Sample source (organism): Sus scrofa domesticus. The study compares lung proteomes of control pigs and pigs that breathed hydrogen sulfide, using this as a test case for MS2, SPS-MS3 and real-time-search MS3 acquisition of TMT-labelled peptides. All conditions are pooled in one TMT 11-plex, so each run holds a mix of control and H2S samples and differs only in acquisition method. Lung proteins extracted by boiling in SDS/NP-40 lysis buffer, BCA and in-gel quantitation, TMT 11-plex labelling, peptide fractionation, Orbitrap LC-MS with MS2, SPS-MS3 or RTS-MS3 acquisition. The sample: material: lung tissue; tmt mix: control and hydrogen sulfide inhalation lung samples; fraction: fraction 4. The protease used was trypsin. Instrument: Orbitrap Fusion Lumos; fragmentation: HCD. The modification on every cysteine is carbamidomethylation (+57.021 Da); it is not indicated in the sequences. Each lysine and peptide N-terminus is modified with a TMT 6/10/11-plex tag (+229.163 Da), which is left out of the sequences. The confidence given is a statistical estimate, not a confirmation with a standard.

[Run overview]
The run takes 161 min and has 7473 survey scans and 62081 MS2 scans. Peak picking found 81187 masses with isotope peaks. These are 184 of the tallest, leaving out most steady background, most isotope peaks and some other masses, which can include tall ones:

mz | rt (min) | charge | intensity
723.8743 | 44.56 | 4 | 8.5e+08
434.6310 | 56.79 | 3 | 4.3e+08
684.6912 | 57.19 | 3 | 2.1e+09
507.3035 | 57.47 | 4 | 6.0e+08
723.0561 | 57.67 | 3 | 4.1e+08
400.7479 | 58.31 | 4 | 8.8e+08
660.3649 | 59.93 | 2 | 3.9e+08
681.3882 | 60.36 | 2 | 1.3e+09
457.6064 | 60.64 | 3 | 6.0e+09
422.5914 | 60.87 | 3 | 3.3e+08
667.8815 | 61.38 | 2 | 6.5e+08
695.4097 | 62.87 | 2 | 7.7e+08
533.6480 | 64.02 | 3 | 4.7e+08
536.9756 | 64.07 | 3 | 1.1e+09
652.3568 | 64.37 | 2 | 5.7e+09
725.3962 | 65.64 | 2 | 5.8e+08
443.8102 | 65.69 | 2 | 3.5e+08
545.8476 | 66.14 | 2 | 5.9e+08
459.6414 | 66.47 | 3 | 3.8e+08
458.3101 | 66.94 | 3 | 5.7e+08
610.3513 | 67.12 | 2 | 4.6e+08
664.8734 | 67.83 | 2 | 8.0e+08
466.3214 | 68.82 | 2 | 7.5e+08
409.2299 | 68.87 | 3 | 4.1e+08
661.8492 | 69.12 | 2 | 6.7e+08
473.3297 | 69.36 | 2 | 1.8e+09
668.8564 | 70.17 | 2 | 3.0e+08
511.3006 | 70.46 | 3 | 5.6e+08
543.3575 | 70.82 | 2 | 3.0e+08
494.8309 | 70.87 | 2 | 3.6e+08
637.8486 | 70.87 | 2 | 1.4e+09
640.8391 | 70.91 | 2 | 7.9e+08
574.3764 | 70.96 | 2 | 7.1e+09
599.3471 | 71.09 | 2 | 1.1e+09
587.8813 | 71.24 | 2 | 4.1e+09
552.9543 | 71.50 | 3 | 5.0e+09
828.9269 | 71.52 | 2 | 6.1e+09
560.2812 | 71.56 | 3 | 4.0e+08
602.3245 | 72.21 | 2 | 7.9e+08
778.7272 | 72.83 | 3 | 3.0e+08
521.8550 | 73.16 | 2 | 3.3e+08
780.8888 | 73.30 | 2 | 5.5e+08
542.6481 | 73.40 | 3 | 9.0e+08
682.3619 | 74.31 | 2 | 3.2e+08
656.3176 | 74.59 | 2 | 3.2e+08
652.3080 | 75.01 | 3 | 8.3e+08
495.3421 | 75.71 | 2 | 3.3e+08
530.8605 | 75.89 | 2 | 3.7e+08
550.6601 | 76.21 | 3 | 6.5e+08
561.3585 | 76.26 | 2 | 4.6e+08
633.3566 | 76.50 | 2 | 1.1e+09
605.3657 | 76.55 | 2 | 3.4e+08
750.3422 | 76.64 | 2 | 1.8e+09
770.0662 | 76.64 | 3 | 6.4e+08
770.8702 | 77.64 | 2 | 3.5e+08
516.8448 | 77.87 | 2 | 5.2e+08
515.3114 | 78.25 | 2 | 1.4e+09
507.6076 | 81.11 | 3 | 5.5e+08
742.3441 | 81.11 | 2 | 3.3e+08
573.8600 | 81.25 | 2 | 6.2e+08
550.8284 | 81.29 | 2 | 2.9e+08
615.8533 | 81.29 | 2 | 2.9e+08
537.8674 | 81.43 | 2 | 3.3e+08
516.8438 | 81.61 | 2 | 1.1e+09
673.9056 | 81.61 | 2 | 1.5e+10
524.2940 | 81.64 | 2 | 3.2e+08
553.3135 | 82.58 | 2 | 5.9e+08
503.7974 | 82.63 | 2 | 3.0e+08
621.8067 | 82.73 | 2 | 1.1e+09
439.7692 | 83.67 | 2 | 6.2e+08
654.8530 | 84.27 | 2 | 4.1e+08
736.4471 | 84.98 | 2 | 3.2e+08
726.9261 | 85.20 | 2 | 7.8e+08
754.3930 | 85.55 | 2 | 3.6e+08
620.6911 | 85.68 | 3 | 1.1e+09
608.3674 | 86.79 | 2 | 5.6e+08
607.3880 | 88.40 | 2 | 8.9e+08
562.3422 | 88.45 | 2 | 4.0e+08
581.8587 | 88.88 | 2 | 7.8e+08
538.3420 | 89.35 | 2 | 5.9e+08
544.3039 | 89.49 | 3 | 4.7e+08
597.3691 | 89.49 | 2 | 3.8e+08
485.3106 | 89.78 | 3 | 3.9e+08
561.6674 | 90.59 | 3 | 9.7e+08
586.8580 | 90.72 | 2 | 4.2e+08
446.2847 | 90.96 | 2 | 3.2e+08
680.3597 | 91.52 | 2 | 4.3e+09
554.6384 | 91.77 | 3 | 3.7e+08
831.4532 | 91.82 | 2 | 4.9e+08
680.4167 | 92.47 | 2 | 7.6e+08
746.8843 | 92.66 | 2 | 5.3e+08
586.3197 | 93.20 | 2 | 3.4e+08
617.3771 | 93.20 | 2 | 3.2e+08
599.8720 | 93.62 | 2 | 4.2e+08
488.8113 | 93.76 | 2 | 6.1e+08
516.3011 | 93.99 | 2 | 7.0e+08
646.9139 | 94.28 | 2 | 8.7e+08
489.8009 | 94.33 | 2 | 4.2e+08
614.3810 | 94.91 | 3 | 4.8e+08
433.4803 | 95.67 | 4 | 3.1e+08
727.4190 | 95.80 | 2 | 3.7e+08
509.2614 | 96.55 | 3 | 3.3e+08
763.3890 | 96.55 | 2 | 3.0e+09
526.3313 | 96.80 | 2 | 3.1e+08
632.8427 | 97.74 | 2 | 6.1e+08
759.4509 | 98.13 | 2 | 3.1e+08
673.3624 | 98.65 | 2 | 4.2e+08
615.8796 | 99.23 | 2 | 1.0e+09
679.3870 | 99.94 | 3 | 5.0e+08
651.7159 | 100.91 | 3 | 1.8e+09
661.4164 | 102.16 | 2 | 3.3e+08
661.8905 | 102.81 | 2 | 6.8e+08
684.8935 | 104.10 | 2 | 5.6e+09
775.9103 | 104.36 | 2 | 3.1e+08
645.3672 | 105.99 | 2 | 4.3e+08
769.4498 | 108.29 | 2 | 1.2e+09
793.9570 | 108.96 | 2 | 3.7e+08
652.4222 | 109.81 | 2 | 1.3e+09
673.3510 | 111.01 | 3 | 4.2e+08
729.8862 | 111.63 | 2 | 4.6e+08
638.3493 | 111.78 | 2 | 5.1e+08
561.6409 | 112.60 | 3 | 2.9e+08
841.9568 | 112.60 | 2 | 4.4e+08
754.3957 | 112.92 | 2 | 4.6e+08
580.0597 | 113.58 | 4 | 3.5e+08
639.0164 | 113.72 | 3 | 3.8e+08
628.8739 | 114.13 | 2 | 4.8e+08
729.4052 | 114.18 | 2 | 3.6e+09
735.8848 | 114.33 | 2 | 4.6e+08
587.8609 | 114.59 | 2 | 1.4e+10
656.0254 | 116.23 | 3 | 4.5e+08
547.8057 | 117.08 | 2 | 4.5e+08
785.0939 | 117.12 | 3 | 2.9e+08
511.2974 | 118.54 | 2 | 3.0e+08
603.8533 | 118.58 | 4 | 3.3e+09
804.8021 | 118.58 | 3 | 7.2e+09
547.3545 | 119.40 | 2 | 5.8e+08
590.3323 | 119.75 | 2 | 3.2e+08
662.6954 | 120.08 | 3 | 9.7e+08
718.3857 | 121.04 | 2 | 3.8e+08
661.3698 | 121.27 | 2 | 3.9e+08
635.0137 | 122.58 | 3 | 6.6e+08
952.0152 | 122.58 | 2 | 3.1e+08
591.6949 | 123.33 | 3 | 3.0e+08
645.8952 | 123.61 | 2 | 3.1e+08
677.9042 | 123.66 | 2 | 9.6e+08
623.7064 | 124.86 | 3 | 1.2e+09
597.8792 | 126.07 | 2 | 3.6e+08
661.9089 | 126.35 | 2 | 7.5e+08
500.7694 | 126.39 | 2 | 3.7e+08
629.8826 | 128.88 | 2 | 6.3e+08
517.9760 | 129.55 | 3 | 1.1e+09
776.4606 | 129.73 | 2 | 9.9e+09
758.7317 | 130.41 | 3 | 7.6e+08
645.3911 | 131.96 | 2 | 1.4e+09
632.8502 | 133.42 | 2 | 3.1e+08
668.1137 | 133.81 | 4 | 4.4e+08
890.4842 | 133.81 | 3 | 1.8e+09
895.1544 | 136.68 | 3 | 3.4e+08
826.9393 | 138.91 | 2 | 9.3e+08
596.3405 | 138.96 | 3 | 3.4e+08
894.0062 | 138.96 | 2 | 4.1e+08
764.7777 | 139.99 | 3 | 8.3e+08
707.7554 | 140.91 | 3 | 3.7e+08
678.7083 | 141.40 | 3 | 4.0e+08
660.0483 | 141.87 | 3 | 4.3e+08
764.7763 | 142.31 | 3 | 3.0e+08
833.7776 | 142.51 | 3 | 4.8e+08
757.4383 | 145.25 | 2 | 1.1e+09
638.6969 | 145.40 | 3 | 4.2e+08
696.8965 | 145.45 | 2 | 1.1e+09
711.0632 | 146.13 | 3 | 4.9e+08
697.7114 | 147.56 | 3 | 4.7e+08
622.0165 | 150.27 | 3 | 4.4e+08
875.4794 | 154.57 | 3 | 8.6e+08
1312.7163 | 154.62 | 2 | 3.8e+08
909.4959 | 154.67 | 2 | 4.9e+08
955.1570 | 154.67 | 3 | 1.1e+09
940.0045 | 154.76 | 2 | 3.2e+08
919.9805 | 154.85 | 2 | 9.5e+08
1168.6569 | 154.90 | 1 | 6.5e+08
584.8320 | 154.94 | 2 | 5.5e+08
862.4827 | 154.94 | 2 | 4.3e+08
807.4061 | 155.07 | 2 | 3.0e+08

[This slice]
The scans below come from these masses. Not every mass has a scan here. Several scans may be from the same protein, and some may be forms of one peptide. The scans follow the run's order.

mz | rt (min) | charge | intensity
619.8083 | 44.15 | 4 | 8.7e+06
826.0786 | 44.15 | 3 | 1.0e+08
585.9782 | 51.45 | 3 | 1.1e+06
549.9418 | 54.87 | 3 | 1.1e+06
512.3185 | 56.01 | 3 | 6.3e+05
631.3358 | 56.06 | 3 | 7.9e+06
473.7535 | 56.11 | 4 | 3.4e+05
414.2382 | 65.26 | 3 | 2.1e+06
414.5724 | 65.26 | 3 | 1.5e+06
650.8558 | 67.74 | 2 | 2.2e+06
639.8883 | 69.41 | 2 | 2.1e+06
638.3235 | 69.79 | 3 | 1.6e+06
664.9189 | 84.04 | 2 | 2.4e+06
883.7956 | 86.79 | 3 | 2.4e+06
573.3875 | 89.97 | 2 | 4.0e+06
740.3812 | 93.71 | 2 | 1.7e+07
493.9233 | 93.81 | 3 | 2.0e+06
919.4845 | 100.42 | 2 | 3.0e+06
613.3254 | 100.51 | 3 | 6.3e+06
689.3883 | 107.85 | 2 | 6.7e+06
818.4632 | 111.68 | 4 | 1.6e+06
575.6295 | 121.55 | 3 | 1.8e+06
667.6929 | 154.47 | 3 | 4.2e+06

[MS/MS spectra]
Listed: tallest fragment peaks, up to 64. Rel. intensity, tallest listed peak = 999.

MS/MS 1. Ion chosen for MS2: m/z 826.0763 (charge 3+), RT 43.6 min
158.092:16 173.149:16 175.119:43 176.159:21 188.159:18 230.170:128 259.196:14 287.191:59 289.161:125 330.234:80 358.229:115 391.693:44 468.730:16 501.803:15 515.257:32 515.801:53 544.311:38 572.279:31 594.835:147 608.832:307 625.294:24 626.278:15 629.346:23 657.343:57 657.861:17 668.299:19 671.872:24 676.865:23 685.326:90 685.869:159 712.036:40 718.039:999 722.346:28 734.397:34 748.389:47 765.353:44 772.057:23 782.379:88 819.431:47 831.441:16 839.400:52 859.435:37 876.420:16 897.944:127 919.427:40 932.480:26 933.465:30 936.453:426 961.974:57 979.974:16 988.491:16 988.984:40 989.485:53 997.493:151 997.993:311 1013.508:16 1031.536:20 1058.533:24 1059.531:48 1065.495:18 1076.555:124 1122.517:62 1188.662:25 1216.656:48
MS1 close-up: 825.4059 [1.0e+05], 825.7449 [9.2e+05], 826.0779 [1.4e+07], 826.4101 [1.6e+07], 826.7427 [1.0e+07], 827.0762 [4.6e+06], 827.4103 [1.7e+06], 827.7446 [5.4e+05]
Ions assigned:
y1 +R 175.119
y9 685.326
y10 +P 782.379
y10++ 391.693
y11 +G 839.400
y12 +P 936.453
y12++ 468.730
b1 +G 287.191
y1-NH3 158.092
y9-NH3 668.299
y10-NH3 765.353
y12-NH3 919.427
a1 259.196
Top candidate: GPGPGPGPGEAPGEGPPGPGGAGGGPGR, low

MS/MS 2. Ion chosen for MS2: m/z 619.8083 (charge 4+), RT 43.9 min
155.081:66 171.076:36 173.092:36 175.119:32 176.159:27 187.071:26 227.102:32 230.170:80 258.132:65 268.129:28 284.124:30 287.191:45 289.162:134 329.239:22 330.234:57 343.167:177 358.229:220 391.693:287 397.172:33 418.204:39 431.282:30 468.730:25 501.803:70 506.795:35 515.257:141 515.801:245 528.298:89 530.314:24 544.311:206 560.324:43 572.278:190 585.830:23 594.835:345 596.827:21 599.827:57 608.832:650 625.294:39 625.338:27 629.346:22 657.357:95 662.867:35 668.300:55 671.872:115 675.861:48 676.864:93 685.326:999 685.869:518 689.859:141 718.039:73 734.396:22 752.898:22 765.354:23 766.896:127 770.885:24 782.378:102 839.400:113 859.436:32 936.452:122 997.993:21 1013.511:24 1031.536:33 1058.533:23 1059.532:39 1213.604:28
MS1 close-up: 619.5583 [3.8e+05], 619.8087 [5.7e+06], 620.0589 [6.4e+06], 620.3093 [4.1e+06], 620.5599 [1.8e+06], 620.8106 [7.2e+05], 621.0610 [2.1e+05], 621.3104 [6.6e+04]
Ions assigned:
y1 +R 175.119
y9 685.326
y9++ 343.167
y10 +P 782.378
y10++ 391.693
y11 +G 839.400
y12 +P 936.452
y12++ 468.730
b1 +G 287.191
y9-NH3 668.300
y10-NH3 765.354
Top candidate: GPGPGPGPGEAPGEGPPGPGGAGGGPGR, low

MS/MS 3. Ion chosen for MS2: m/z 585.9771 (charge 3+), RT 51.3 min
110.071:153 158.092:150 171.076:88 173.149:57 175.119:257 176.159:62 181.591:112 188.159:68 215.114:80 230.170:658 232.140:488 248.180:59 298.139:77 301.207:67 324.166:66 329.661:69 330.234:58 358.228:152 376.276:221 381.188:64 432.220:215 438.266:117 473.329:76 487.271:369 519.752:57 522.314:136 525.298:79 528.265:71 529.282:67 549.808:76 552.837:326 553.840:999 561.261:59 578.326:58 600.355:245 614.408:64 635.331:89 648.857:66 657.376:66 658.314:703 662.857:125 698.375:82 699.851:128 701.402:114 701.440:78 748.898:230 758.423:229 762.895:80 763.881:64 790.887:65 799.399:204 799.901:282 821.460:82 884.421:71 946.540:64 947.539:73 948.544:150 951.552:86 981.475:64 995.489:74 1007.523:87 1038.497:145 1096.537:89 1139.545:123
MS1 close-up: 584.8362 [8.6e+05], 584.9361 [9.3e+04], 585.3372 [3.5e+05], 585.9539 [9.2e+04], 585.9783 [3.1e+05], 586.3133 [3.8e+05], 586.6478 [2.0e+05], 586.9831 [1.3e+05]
Ions assigned:
y1 +R 175.119
y2 +G 232.140
y4 +AE 432.220
y5 +E 561.261
y6 +P 658.314
y6++ 329.661
y10++ 528.265
y12++ +LT 635.331
y13++ +E 699.851
b1 +Q 358.228
b2 +E 487.271
b3 +L 600.355
b4 +T 701.402
b5 +G 758.423
b8++ +PSR 549.808
b10++ +PE 662.857
b11++ +A 698.375
b12++ +E 762.895
y1-NH3 158.092
y2-NH3 215.114
y8-NH3 884.421
y9-NH3 981.475
y10-NH3 1038.497
y10-NH3++ 519.752
y11-NH3 1139.545
a1 330.234
internal PEA 298.139
whole tag 230.170
Top candidate: QELTGPSRPEAEGR, very high

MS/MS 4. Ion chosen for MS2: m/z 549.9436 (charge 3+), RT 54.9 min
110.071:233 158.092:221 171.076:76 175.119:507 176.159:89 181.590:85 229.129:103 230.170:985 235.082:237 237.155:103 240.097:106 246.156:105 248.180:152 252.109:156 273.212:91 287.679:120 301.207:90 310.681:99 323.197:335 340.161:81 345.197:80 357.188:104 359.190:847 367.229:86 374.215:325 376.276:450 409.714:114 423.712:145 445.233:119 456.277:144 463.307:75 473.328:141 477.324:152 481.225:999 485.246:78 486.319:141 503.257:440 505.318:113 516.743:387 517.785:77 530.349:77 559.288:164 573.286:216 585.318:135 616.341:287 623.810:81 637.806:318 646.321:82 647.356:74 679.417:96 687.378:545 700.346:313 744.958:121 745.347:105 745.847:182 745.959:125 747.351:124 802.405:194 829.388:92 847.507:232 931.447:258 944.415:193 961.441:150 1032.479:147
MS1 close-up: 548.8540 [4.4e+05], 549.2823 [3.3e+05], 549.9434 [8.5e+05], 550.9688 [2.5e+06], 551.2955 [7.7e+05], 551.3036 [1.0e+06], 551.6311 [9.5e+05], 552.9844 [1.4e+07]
Ions assigned:
y1 +R 175.119
y2 +A 246.156
y3 +Q 374.215
y4 +E 503.257
y5 +L 616.341
y6 +A 687.378
y7 +D 802.405
y8 +E 931.447
b2++ +SR 237.155
b4++ +ED 359.190
b5++ +E 423.712
b6 +D 961.441
b6++ 481.225
b7 +A 1032.479
b7++ 516.743
b8++ +L 573.286
b9++ +E 637.806
y1-NH3 158.092
y2-NH3 229.129
y3-NH3 357.188
y4-H2O 485.246
b2-NH3 456.277
b3-NH3 585.318
b4-NH3 700.346
b5-NH3 829.388
b6-NH3 944.415
whole tag 230.170
Top candidate: SREDEDALEQAR, very high

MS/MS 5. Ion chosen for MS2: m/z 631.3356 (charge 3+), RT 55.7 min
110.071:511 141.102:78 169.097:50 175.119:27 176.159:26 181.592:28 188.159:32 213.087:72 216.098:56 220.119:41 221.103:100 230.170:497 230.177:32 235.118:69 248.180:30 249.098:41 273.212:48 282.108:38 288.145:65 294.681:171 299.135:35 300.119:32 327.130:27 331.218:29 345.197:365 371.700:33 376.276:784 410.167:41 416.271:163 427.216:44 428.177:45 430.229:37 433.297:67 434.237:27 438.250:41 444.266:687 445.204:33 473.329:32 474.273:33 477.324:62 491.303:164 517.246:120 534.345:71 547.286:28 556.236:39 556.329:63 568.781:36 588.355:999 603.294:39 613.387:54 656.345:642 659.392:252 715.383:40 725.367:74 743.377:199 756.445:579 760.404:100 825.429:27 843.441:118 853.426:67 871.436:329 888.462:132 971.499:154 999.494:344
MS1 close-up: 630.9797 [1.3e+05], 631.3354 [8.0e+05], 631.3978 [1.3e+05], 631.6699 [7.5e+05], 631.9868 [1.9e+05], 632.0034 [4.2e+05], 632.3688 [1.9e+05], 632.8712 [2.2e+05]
Ions assigned:
y1 +K 376.276
y2 +D 491.303
y3 +P 588.355
y3++ 294.681
y4 +A 659.392
y5 +P 756.445
b1 +D 345.197
b2 +V 444.266
b4 +PD 656.345
b5 +S 743.377
b6 +Q 871.436
b7 +Q 999.494
b8++ +H 568.781
y2-NH3 474.273
y6-H2O++ 438.250
b5-H2O 725.367
b6-H2O 853.426
a2 416.271
a5 715.383
a6 843.441
a7 971.499
internal PA-CO 141.102
internal PA 169.097
internal PD 213.087
internal SQ 216.098
internal HP 235.118
internal PDS-H2O 282.108
internal PDS 300.119
internal PDSQ 428.177
internal PDSQQ 556.236
immonium H 110.071
whole tag 230.170
Top candidate: DVPDSQQHPAPDK, very high

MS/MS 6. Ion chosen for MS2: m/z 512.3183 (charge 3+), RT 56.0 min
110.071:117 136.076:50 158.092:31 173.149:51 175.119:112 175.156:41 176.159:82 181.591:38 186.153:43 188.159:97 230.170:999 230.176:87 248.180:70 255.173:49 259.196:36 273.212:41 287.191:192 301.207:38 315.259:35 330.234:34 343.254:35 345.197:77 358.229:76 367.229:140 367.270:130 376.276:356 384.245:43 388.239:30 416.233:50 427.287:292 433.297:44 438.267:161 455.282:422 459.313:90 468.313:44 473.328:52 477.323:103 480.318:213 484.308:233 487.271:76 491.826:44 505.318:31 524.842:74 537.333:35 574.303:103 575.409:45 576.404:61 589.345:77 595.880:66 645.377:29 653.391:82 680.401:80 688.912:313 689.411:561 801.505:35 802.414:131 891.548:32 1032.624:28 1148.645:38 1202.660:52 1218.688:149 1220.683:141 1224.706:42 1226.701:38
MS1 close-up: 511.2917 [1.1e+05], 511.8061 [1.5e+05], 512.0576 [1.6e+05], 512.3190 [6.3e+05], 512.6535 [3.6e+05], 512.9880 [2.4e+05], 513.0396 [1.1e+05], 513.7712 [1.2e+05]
Ions assigned:
y1 +K 376.276
y2++ +K 367.270
y5++ +SID 524.842
b1 +Q 358.229
b2 +E 487.271
b3 +S 574.303
b5 +ID 802.414
a1 330.234
whole tag 230.170
Top candidate: QESIDKK, moderate

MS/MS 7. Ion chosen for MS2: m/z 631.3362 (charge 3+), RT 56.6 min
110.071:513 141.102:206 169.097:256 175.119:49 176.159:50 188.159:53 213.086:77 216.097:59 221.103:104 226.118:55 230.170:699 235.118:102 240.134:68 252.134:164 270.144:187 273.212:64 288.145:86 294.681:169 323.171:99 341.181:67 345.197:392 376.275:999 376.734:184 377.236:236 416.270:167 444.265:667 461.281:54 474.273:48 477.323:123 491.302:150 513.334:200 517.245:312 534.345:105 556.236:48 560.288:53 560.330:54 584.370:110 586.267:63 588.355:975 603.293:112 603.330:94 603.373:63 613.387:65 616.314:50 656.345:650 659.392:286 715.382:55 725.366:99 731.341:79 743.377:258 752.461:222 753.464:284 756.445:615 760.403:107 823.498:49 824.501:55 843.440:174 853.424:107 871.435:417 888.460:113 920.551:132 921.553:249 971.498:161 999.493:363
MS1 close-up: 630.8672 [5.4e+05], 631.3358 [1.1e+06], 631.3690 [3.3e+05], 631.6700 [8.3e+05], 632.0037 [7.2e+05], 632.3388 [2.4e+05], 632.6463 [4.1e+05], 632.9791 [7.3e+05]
The same precursor as scan 5. Shared peaks include scan 5's b6, b7, y1, y2, y3, y3++, y4 and y5.
Ions assigned:
y1 +K 376.275
y2 +D 491.302
y3 +P 588.355
y3++ 294.681
y4 +A 659.392
y5 +P 756.445
b1 +D 345.197
b2 +V 444.265
b4 +PD 656.345
b5 +S 743.377
b6 +Q 871.435
b7 +Q 999.493
y2-NH3 474.273
b5-H2O 725.366
b6-H2O 853.424
a2 416.270
a5 715.382
a6 843.440
a7 971.498
internal PA-CO 141.102
internal PA 169.097
internal PD 213.086
internal SQ 216.097
internal HP 235.118
internal PDSQQ 556.236
immonium H 110.071
whole tag 230.170
Top candidate: DVPDSQQHPAPDK, very high

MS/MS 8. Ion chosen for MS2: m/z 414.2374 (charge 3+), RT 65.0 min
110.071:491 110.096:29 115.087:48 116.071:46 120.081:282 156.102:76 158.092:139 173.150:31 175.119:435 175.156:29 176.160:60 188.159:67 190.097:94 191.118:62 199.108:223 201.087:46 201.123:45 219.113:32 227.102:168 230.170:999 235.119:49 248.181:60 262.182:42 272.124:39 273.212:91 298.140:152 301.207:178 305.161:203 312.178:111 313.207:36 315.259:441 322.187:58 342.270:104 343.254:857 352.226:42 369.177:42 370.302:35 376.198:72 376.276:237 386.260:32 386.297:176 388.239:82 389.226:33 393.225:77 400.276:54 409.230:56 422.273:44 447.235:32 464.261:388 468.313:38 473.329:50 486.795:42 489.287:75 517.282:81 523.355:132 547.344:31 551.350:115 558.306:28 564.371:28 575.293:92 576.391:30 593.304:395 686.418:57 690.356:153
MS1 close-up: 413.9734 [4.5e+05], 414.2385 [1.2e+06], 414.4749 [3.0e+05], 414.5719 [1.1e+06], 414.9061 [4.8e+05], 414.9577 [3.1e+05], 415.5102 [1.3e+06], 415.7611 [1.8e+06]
Ions assigned:
y1 +R 175.119
y2 +F 322.187
y3 +A 393.225
y4 +A 464.261
y5 +E 593.304
y6 +P 690.356
b1 +I 343.254
b3 +AH 551.350
b5++ +PE 389.226
y1-NH3 158.092
y2-NH3 305.161
y3-NH3 376.198
y4-NH3 447.235
y5-H2O 575.293
a1 315.259
a2 386.297
a3 523.355
internal AF-CO 191.118
internal PE-CO 199.108
internal EA 201.087
internal AF 219.113
internal PE 227.102
internal HP 235.119
internal EAA 272.124
internal PEA 298.140
internal PEAA 369.177
immonium H 110.071
immonium F 120.081
whole tag 230.170
Top candidate: IAHPEAAFR, very high

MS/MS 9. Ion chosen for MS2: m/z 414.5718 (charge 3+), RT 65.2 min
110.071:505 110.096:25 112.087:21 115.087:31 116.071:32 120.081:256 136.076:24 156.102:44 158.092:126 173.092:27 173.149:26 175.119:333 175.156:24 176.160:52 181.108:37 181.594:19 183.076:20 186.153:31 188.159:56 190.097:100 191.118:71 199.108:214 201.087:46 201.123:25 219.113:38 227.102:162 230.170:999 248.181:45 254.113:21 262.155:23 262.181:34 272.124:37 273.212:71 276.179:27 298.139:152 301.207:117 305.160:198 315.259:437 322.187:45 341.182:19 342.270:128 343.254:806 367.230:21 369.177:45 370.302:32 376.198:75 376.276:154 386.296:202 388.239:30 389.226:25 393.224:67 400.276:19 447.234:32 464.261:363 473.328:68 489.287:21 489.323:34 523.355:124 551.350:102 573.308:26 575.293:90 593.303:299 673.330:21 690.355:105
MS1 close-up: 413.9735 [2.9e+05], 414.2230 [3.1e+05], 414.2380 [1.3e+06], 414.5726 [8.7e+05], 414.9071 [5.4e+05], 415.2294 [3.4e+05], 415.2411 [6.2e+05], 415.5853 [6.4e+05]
Ions assigned:
y1 +R 175.119
y2 +F 322.187
y3 +A 393.224
y4 +A 464.261
y5 +E 593.303
y6 +P 690.355
b1 +I 343.254
b3 +AH 551.350
b3++ 276.179
b5++ +PE 389.226
y1-NH3 158.092
y2-NH3 305.160
y3-NH3 376.198
y4-NH3 447.234
y5-H2O 575.293
y6-NH3 673.330
a1 315.259
a2 386.296
a3 523.355
internal EA-CO 173.092
internal EA-H2O 183.076
internal AF-CO 191.118
internal PE-CO 199.108
internal EA 201.087
internal AF 219.113
internal PE 227.102
internal EAA-H2O 254.113
internal EAA 272.124
internal PEA 298.139
internal PEAA 369.177
immonium H 110.071
immonium R-NH3 112.087
immonium F 120.081
whole tag 230.170
Top candidate: IAHPEAAFR with an M+1 precursor, very high

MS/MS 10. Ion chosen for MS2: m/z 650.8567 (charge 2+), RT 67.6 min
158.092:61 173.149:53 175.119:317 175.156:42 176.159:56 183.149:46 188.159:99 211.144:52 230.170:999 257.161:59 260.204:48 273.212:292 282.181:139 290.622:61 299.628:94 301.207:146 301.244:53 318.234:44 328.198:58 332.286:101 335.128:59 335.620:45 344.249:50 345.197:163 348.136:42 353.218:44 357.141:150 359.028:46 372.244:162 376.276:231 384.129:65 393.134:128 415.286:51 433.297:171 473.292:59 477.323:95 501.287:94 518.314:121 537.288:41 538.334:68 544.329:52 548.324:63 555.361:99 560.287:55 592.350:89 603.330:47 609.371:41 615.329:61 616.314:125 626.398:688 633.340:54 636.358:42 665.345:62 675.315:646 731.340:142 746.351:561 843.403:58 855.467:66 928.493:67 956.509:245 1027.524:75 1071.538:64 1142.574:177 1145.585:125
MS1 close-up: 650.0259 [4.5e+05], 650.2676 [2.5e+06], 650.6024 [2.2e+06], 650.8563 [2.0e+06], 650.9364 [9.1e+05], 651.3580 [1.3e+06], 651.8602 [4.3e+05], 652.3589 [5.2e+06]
Ions assigned:
y1 +R 175.119
y5 555.361
y6 +A 626.398
y9 +GGD 855.467
y10 +T 956.509
b1 +D 345.197
b4 +TGG 560.287
b5 +D 675.315
b6 +A 746.351
b7 +P 843.403
b9 +LA 1027.524
y1-NH3 158.092
y2-NH3 257.161
y3-NH3 328.198
y5-NH3 538.334
y6-NH3 609.371
internal APL 282.181
internal APLA 353.218
whole tag 230.170
Top candidate: DTGGDAPLAVR, very high

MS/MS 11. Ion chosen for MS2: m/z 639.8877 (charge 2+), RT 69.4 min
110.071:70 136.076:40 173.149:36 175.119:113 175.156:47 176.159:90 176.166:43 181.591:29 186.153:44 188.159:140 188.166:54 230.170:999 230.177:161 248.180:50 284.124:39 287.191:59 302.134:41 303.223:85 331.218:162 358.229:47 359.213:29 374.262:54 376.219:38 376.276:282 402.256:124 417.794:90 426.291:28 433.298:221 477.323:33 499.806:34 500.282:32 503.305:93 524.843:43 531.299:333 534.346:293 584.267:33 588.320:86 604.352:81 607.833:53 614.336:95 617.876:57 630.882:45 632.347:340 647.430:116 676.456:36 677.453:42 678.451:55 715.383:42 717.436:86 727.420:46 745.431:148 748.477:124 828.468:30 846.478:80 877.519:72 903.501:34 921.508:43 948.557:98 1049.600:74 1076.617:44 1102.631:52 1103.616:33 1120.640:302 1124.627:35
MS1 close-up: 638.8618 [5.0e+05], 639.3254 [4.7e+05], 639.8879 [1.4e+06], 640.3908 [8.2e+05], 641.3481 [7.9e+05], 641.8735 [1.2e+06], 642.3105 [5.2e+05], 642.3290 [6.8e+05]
Ions assigned:
y1 +K 376.276
y2 +G 433.298
y3 +T 534.346
y4 +I 647.430
y5 +T 748.477
y6 +E 877.519
y7 +A 948.557
b1 +T 331.218
b2 +A 402.256
b3 +E 531.299
b4 +T 632.347
b5 +I 745.431
b6 +T 846.478
b7 +G 903.501
b4-H2O 614.336
b5-H2O 727.420
b6-H2O 828.468
a1 303.223
a2 374.262
a3 503.305
a4 604.352
a5 717.436
precursor-H2O++ 630.882
internal AET-H2O 284.124
internal AET 302.134
whole tag 230.170
Top candidate: TAETITGK, very high

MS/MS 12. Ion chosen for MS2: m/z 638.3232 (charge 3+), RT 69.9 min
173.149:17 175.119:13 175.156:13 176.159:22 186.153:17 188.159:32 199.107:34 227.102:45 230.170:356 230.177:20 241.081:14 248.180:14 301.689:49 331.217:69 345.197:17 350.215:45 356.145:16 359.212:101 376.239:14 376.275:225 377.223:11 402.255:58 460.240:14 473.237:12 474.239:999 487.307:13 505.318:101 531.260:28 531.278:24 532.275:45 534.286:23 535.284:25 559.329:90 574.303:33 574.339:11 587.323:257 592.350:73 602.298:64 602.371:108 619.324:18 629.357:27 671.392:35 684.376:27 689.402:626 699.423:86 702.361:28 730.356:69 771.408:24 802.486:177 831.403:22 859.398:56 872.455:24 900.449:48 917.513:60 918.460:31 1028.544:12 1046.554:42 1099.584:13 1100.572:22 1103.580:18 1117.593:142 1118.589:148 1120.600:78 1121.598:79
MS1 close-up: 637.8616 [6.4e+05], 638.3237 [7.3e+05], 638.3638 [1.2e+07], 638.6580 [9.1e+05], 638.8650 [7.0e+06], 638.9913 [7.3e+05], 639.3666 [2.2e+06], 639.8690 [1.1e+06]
Ions assigned:
y1 +K 376.275
y2 +E 505.318
y3 +P 602.371
y3++ 301.689
y4 +P 699.423
y4++ 350.215
b1 +D 345.197
b2 +E 474.239
b3 +G 531.260
b4 +A 602.298
b5 +Q 730.356
b6 +E 859.398
y2-H2O 487.307
a4 574.303
a5 702.361
a6 831.403
internal EPE 356.145
whole tag 230.170
Top candidate: DEGAQEPEEPPEK, very high
Looks chimeric with: EDIPSEK, charge 2, m/z 638.36; its peaks: b3 587.323, y3 592.350, b4 684.376, y4 689.402, b5 771.408, y5 802.486, b6 900.449, y6 917.513

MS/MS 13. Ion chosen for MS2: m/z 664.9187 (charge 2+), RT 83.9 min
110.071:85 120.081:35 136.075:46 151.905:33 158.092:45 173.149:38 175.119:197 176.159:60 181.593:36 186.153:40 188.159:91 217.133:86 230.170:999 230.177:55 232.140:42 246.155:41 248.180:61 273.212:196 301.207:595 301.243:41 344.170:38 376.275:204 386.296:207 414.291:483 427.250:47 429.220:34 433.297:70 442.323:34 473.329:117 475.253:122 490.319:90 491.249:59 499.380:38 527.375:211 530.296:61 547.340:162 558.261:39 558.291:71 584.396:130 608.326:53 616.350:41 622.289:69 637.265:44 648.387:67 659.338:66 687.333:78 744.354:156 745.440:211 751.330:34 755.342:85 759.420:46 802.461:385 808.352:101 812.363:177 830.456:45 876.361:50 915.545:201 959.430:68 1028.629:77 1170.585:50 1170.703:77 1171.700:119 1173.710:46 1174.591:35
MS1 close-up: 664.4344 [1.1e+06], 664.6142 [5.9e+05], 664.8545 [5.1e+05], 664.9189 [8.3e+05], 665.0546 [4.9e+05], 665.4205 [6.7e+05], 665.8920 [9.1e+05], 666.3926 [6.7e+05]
Ions assigned:
y1 +K 376.275
y2 +G 433.297
y3 +G 490.319
y4 +G 547.340
y5 +T 648.387
y6 +P 745.440
y7 +G 802.461
y8 +L 915.545
y9 +I 1028.629
b1 +A 301.207
b2 +I 414.291
b3 +L 527.375
b4 +G 584.396
a1 273.212
a2 386.296
a3 499.380
whole tag 230.170
Top candidate: AILGPTGGGK, very high

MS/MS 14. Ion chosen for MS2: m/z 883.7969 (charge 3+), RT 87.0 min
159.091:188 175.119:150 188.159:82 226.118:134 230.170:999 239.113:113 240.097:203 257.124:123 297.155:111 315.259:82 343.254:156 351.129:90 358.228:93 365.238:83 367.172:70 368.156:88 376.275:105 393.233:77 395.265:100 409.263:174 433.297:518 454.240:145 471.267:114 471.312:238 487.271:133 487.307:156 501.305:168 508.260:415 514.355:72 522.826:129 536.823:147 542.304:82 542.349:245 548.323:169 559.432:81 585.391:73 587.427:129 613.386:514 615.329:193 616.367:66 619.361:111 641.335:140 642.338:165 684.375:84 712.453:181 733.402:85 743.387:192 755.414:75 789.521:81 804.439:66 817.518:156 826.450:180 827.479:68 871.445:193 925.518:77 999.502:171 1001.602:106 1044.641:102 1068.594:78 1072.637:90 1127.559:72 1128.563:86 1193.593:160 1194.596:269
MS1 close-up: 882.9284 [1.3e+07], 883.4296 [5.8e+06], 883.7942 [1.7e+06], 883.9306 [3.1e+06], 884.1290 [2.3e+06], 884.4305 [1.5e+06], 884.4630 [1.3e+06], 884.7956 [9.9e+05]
Ions assigned:
y1 +R 175.119
y4 +PQA 471.267
y5 +A 542.304
y7 +AA 684.375
y8 +A 755.414
y9 +A 826.450
y10 +V 925.518
b1 +Q 358.228
b2 +E 487.271
b3 +Q 615.329
b4 +Q 743.387
b5 +Q 871.445
b6 +Q 999.502
b7 +Q 1127.559
y4-NH3 454.240
whole tag 230.170
b7 isotope 1128.563
Top candidate: QEQQQQQQQQAAAVAAAAAPQAR, very high

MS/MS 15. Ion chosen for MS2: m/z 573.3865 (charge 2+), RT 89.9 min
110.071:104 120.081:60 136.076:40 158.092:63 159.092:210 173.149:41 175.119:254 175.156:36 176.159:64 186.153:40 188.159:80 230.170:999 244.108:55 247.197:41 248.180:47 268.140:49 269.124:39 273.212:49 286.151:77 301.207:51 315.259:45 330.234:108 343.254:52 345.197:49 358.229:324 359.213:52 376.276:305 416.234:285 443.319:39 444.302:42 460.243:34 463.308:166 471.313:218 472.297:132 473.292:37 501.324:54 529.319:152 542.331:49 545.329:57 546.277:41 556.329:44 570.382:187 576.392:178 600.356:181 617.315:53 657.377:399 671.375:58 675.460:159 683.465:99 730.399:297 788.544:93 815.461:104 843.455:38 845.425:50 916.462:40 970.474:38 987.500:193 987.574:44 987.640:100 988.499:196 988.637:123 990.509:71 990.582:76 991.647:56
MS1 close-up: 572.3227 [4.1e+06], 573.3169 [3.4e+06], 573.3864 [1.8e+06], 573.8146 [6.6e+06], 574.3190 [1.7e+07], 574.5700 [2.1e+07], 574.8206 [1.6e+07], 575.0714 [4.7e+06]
Ions assigned:
y1 +K 376.276
y2 +S 463.308
y3 +L 576.392
y4 +V 675.460
y5 +I 788.544
b2 +GA 358.229
b3 +I 471.313
b4 +V 570.382
b5 +L 683.465
a2 330.234
a3 443.319
whole tag 230.170
Top candidate: GAIVLSK, very high

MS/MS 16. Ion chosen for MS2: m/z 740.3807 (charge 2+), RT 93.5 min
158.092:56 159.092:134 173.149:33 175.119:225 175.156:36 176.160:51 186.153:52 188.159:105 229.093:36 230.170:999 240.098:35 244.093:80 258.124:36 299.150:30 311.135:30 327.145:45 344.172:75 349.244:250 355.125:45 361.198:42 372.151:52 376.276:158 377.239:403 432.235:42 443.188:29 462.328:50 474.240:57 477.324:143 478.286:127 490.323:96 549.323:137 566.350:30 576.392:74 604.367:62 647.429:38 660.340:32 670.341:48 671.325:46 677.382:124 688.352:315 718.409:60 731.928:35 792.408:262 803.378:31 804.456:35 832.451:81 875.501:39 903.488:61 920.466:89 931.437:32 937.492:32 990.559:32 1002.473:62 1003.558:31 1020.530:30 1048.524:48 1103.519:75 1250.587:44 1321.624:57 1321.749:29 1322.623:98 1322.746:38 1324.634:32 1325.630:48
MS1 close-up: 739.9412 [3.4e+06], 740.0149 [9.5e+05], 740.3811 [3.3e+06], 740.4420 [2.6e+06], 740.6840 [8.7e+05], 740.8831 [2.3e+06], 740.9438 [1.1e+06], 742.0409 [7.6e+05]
Ions assigned:
y1 +R 175.119
y2 +W 361.198
y3 +A 432.235
y5 +QQ 688.352
y6 +D 803.378
y7 +Q 931.437
y8 +A 1002.473
y9 +T 1103.519
b1 +F 377.239
b2 +T 478.286
b3 +A 549.323
b4 +Q 677.382
b5 +D 792.408
b6 +Q 920.466
b7 +Q 1048.524
y1-NH3 158.092
y2-NH3 344.172
y5-NH3 671.325
a1 349.244
a7 1020.530
internal QD 244.093
internal AW 258.124
internal QDQ 372.151
internal AQDQ 443.188
immonium W 159.092
whole tag 230.170
Top candidate: FTAQDQQAWR, very high
Looks chimeric with: FINNNAVTK, charge 2, m/z 739.94; its peaks: y1 376.276, y2 477.324, b2 490.323, y3 576.392, b3 604.367, y4 647.429, b4 718.409, b5 832.451, b6 903.488

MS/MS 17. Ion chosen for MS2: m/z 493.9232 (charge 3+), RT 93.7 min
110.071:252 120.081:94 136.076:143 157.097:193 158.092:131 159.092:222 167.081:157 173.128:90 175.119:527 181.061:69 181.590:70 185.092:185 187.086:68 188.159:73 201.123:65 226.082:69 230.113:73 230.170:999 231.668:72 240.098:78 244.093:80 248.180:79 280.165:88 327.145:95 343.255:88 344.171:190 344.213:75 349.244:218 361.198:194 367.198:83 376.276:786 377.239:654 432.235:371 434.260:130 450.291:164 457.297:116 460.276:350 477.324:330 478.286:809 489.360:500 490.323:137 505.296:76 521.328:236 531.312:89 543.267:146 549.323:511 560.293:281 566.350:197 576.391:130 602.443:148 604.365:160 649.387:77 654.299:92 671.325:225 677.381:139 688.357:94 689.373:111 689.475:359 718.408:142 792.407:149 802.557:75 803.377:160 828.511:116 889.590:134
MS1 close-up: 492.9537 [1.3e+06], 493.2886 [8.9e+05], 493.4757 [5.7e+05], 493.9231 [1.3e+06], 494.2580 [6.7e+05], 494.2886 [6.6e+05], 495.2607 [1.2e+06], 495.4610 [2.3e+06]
The same neutral mass as scan 16, at another charge and at about the same time. Recurring here: scan 16's b3, b4, b5, y1, y2, y3, y5 and y6.
Ions assigned:
y1 +R 175.119
y2 +W 361.198
y3 +A 432.235
y4 +Q 560.293
y5 +Q 688.357
y6 +D 803.377
b1 +F 377.239
b2 +T 478.286
b3 +A 549.323
b4 +Q 677.381
b5 +D 792.407
y1-NH3 158.092
y2-NH3 344.171
y4-NH3 543.267
y5-NH3 671.325
b2-H2O 460.276
b3-H2O 531.312
a1 349.244
a2 450.291
a3 521.328
a4 649.387
internal QD 244.093
immonium F 120.081
immonium W 159.092
whole tag 230.170
Top candidate: FTAQDQQAWR, very high

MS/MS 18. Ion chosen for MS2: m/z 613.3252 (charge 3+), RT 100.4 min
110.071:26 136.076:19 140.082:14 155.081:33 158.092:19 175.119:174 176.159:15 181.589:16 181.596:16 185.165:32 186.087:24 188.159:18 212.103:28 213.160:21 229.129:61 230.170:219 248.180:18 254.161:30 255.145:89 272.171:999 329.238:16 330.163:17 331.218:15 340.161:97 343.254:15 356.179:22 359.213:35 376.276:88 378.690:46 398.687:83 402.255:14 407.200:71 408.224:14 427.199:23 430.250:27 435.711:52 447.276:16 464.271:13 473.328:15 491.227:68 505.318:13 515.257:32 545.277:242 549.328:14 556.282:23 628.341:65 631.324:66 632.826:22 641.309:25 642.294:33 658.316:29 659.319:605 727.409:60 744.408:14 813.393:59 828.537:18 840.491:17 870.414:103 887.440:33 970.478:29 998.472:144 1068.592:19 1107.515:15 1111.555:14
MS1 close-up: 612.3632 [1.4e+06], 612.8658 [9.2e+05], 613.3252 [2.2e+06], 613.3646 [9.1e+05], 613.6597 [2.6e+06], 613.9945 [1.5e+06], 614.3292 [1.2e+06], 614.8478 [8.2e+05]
Ions assigned:
y1 +R 175.119
y2 +P 272.171
y5 +AGD 515.257
y6 +L 628.341
y7 +V 727.409
y8 +L 840.491
b1 +E 359.213
b2 +A 430.250
b3 +D 545.277
b4 +N 659.319
b6 +PG 813.393
b7 +G 870.414
b8 +Q 998.472
b9 +L 1111.555
y1-NH3 158.092
y2-H2O 254.161
y2-NH3 255.145
b4-H2O 641.309
b4-NH3 642.294
a1 331.218
a2 402.255
a4 631.324
a8 970.478
internal PG 155.081
internal LV-CO 185.165
internal GQ 186.087
internal NP 212.103
internal LV 213.160
internal PGGQ 340.161
whole tag 230.170
Top candidate: EADNPGGQLVLAGDPR, very high

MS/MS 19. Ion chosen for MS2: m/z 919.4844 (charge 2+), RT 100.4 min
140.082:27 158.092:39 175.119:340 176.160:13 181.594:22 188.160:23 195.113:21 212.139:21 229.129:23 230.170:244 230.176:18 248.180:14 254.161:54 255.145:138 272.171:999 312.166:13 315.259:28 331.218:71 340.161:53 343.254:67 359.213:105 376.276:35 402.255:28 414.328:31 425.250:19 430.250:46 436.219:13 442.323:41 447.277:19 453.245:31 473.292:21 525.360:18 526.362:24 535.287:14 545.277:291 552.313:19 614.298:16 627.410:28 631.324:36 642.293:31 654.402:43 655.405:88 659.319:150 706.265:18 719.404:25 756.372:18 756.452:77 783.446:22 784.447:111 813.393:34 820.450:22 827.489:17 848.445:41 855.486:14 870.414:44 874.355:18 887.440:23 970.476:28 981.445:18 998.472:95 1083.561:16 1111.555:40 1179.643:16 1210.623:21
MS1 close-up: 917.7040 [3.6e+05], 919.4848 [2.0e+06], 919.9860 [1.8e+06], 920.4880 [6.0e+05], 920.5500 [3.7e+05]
Same neutral mass as scan 18, at another charge and at about the same time. Shared peaks include that scan's b3, b4, b6, b7, b8, b9, y1 and y2.
Ions assigned:
y1 +R 175.119
y2 +P 272.171
y12 1179.643
b1 +E 359.213
b2 +A 430.250
b3 +D 545.277
b4 +N 659.319
b5 +P 756.372
b6 +G 813.393
b7 +G 870.414
b8 +Q 998.472
b9 +L 1111.555
b10 +V 1210.623
y1-NH3 158.092
y2-H2O 254.161
y2-NH3 255.145
b4-NH3 642.293
b8-NH3 981.445
a1 331.218
a2 402.255
a4 631.324
a8 970.476
a9 1083.561
internal PGGQ 340.161
internal PGGQL 453.245
internal PGGQLV 552.313
whole tag 230.170
Top candidate: EADNPGGQLVLAGDPR, very high

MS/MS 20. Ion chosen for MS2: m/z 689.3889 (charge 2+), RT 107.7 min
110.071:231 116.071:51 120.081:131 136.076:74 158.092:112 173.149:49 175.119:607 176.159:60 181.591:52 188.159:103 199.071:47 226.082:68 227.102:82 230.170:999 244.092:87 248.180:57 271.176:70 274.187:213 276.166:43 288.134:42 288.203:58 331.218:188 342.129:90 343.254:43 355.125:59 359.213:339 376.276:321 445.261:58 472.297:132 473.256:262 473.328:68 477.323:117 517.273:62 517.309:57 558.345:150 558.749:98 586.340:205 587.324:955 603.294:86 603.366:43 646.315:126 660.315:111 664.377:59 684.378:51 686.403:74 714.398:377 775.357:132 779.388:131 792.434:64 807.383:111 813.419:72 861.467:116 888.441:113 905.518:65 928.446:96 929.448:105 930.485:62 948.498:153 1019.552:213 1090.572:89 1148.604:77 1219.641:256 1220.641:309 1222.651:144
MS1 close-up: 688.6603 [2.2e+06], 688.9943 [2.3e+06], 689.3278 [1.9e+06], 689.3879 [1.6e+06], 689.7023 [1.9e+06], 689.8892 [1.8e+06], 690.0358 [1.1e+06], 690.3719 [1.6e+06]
Ions assigned:
y1 +R 175.119
y2 +L 288.203
y5 +SAA 517.309
y6 +F 664.377
y7 +Q 792.434
y8 +L 905.518
b1 +E 359.213
b2 +N 473.256
b3 +L 586.340
b4 +Q 714.398
b5 +F 861.467
b6 +S 948.498
b8 +AA 1090.572
y1-NH3 158.092
y2-NH3 271.176
b6-H2O 930.485
a1 331.218
a2 445.261
a3 558.345
a4 686.403
immonium F 120.081
whole tag 230.170
Top candidate: ENLQFSAALR, very high

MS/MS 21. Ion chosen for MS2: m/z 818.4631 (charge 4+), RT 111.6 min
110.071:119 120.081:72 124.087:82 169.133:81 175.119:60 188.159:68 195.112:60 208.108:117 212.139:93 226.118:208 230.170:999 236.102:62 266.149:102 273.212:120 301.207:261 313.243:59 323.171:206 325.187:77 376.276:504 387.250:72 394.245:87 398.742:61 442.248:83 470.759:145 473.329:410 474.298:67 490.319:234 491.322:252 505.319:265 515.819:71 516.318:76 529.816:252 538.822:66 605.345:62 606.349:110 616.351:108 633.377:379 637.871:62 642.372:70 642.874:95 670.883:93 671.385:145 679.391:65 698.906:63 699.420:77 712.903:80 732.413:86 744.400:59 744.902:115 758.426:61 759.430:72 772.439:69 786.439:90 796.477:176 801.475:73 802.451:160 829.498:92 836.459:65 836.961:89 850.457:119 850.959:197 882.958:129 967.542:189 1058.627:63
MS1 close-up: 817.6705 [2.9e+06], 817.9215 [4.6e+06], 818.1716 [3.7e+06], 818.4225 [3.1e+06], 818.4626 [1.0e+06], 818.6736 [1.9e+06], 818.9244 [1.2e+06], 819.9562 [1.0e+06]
Ions assigned:
y1 +K 376.276
y2 +P 473.329
y4 +PE 699.420
y5 +P 796.477
y5++ 398.742
b3++ +KAD 387.250
b6++ +TTT 538.822
b8++ +PT 637.871
b11++ +TID 802.451
b6-H2O 1058.627
b6-H2O++ 529.816
b9-H2O++ 679.391
b14-NH3++ 967.542
immonium H 110.071
whole tag 230.170
Top candidate: KADTTTPTTIDPIHEPPSLPPEPK with an M+1 precursor, high

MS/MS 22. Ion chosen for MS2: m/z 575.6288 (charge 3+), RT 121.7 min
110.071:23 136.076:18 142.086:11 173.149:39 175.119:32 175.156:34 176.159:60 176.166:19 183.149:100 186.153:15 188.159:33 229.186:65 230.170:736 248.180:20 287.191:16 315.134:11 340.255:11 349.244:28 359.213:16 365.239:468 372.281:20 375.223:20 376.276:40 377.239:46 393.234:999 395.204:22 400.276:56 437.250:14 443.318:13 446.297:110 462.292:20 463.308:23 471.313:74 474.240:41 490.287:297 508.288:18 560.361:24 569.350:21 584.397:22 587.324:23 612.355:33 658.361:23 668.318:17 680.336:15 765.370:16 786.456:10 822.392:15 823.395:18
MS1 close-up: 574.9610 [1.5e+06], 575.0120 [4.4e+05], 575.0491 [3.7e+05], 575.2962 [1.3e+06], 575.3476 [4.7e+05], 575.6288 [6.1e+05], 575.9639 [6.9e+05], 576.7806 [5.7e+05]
Ions assigned:
y1 +R 175.119
y3 +YV 437.250
y5 +QD 680.336
b1 +E 359.213
b2 +D 474.240
b3 +L 587.324
b4 +A 658.361
immonium Y 136.076
whole tag 230.170
Top candidate: EDLAEGSLQDYVR with an M+1 precursor, moderate

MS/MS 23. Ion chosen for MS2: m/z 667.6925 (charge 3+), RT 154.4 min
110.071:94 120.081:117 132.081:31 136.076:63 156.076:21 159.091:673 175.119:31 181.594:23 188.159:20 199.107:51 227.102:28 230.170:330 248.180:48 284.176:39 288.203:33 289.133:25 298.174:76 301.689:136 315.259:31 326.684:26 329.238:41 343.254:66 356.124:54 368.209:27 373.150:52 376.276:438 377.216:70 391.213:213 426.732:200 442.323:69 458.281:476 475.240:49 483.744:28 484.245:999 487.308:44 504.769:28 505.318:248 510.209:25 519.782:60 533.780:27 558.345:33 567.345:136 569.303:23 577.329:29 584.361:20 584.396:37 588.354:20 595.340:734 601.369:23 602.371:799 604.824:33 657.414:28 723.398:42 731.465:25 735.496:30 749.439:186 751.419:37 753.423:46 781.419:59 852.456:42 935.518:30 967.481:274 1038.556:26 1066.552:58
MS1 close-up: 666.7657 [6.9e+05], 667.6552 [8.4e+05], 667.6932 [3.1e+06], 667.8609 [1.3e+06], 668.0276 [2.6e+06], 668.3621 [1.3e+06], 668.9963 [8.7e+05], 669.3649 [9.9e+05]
Ions assigned:
y1 +K 376.276
y2 +E 505.318
y3 +P 602.371
y3++ 301.689
y4 +F 749.439
y5 +W 935.518
b1 +L 343.254
b2 +D 458.281
b3 +H 595.340
b3++ 298.174
b4 +W 781.419
b4++ 391.213
b5 +A 852.456
b5++ 426.732
b6 +D 967.481
b6++ 484.245
b7 +V 1066.552
b7++ 533.780
y2-H2O 487.308
y3-H2O 584.361
b3-H2O 577.329
b6-H2O++ 475.240
a1 315.259
a3 567.345
a4 753.423
a7 1038.556
internal PE-CO 199.107
internal PE 227.102
internal WAD 373.150
internal DHWA 510.209
immonium H 110.071
immonium F 120.081
immonium W 159.091
whole tag 230.170
Top candidate: LDHWADVWFPEK, very high

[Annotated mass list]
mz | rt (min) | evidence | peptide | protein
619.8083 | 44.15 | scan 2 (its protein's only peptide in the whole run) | GPGPGPGPGEAPGEGPPGPGGAGGGPGR (uncertain) | dual-specificity kinase (A0A4X1VXI3), if the peptide is right (rests on one peptide)
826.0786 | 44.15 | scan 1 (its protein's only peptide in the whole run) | GPGPGPGPGEAPGEGPPGPGGAGGGPGR (uncertain) | dual-specificity kinase (A0A4X1VXI3), if the peptide is right (rests on one peptide)
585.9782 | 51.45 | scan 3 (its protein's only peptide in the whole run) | QELTGPSRPEAEGR | Uncharacterized protein (A0A8D0ZJ17) (rests on one peptide)
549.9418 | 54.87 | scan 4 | SREDEDALEQAR | Bromodomain-containing protein 2 (A0A8D1X9F8)
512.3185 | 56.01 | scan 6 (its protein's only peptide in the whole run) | QESIDKK (uncertain) | SENP1, if the peptide is right (rests on one peptide)
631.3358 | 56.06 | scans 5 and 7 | DVPDSQQHPAPDK | Bromodomain-containing protein 2 (A0A8D1X9F8)
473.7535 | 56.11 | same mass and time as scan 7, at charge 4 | DVPDSQQHPAPDK | Bromodomain-containing protein 2 (A0A8D1X9F8)
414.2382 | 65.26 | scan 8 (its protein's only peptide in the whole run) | IAHPEAAFR | Mitochondrial intermediate peptidase (A0A8D1C7W4) (rests on one peptide)
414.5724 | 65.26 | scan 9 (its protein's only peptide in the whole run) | IAHPEAAFR with an M+1 precursor | Mitochondrial intermediate peptidase (A0A8D1C7W4) (rests on one peptide)
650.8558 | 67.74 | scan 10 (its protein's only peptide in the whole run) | DTGGDAPLAVR | MAGIX (rests on one peptide)
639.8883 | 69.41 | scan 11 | TAETITGK | MYOC
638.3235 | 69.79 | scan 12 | DEGAQEPEEPPEK | ABCG2
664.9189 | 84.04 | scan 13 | AILGPTGGGK | ABCG2
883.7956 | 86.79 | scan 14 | QEQQQQQQQQAAAVAAAAAPQAR | Bromodomain-containing protein 2 (A0A8D1X9F8)
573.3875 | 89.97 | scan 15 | GAIVLSK | MYOC
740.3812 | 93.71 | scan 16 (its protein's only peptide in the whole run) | FTAQDQQAWR | AIG1-type G domain-containing protein (A0A8D0RJ16) (rests on one peptide)
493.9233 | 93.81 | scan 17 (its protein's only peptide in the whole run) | FTAQDQQAWR | AIG1-type G domain-containing protein (A0A8D0RJ16) (rests on one peptide)
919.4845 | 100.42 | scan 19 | EADNPGGQLVLAGDPR | MOV10
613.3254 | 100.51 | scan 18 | EADNPGGQLVLAGDPR | MOV10
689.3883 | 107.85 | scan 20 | ENLQFSAALR | ABCG2
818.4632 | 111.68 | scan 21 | KADTTTPTTIDPIHEPPSLPPEPK with an M+1 precursor | Bromodomain-containing protein 2 (A0A8D1X9F8)
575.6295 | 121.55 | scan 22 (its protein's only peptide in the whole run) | EDLAEGSLQDYVR with an M+1 precursor (uncertain) | AIG1-type G domain-containing protein (A0A8D0RJ16), if the peptide is right (rests on one peptide)
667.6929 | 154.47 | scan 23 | LDHWADVWFPEK | MOV10

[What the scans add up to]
- Scans 4, 5, 7, 14 and 21: 4 peptides of Bromodomain-containing protein 2 (A0A8D1X9F8). These scans cover residues 291-314, 334-346, 1272-1283 and 1302-1324 of its 1373 residues.
- Scans 11 and 15: 2 peptides of Myocilin (MYOC, A0A8D0NEH3). These scans cover residues 244-251 and 384-390 of its 489 residues.
- Scans 12, 13 and 20: 3 peptides of Broad substrate specificity ATP-binding cassette transporter ABCG2 (ABCG2, Q8MIB3). These scans cover residues 77-86, 138-147 and 313-325 of its 656 residues.
- Scans 18, 19 and 23: 2 peptides of RNA helicase (MOV10, A0A287B3Q7). These scans cover residues 111-122 and 759-774 of its 1093 residues.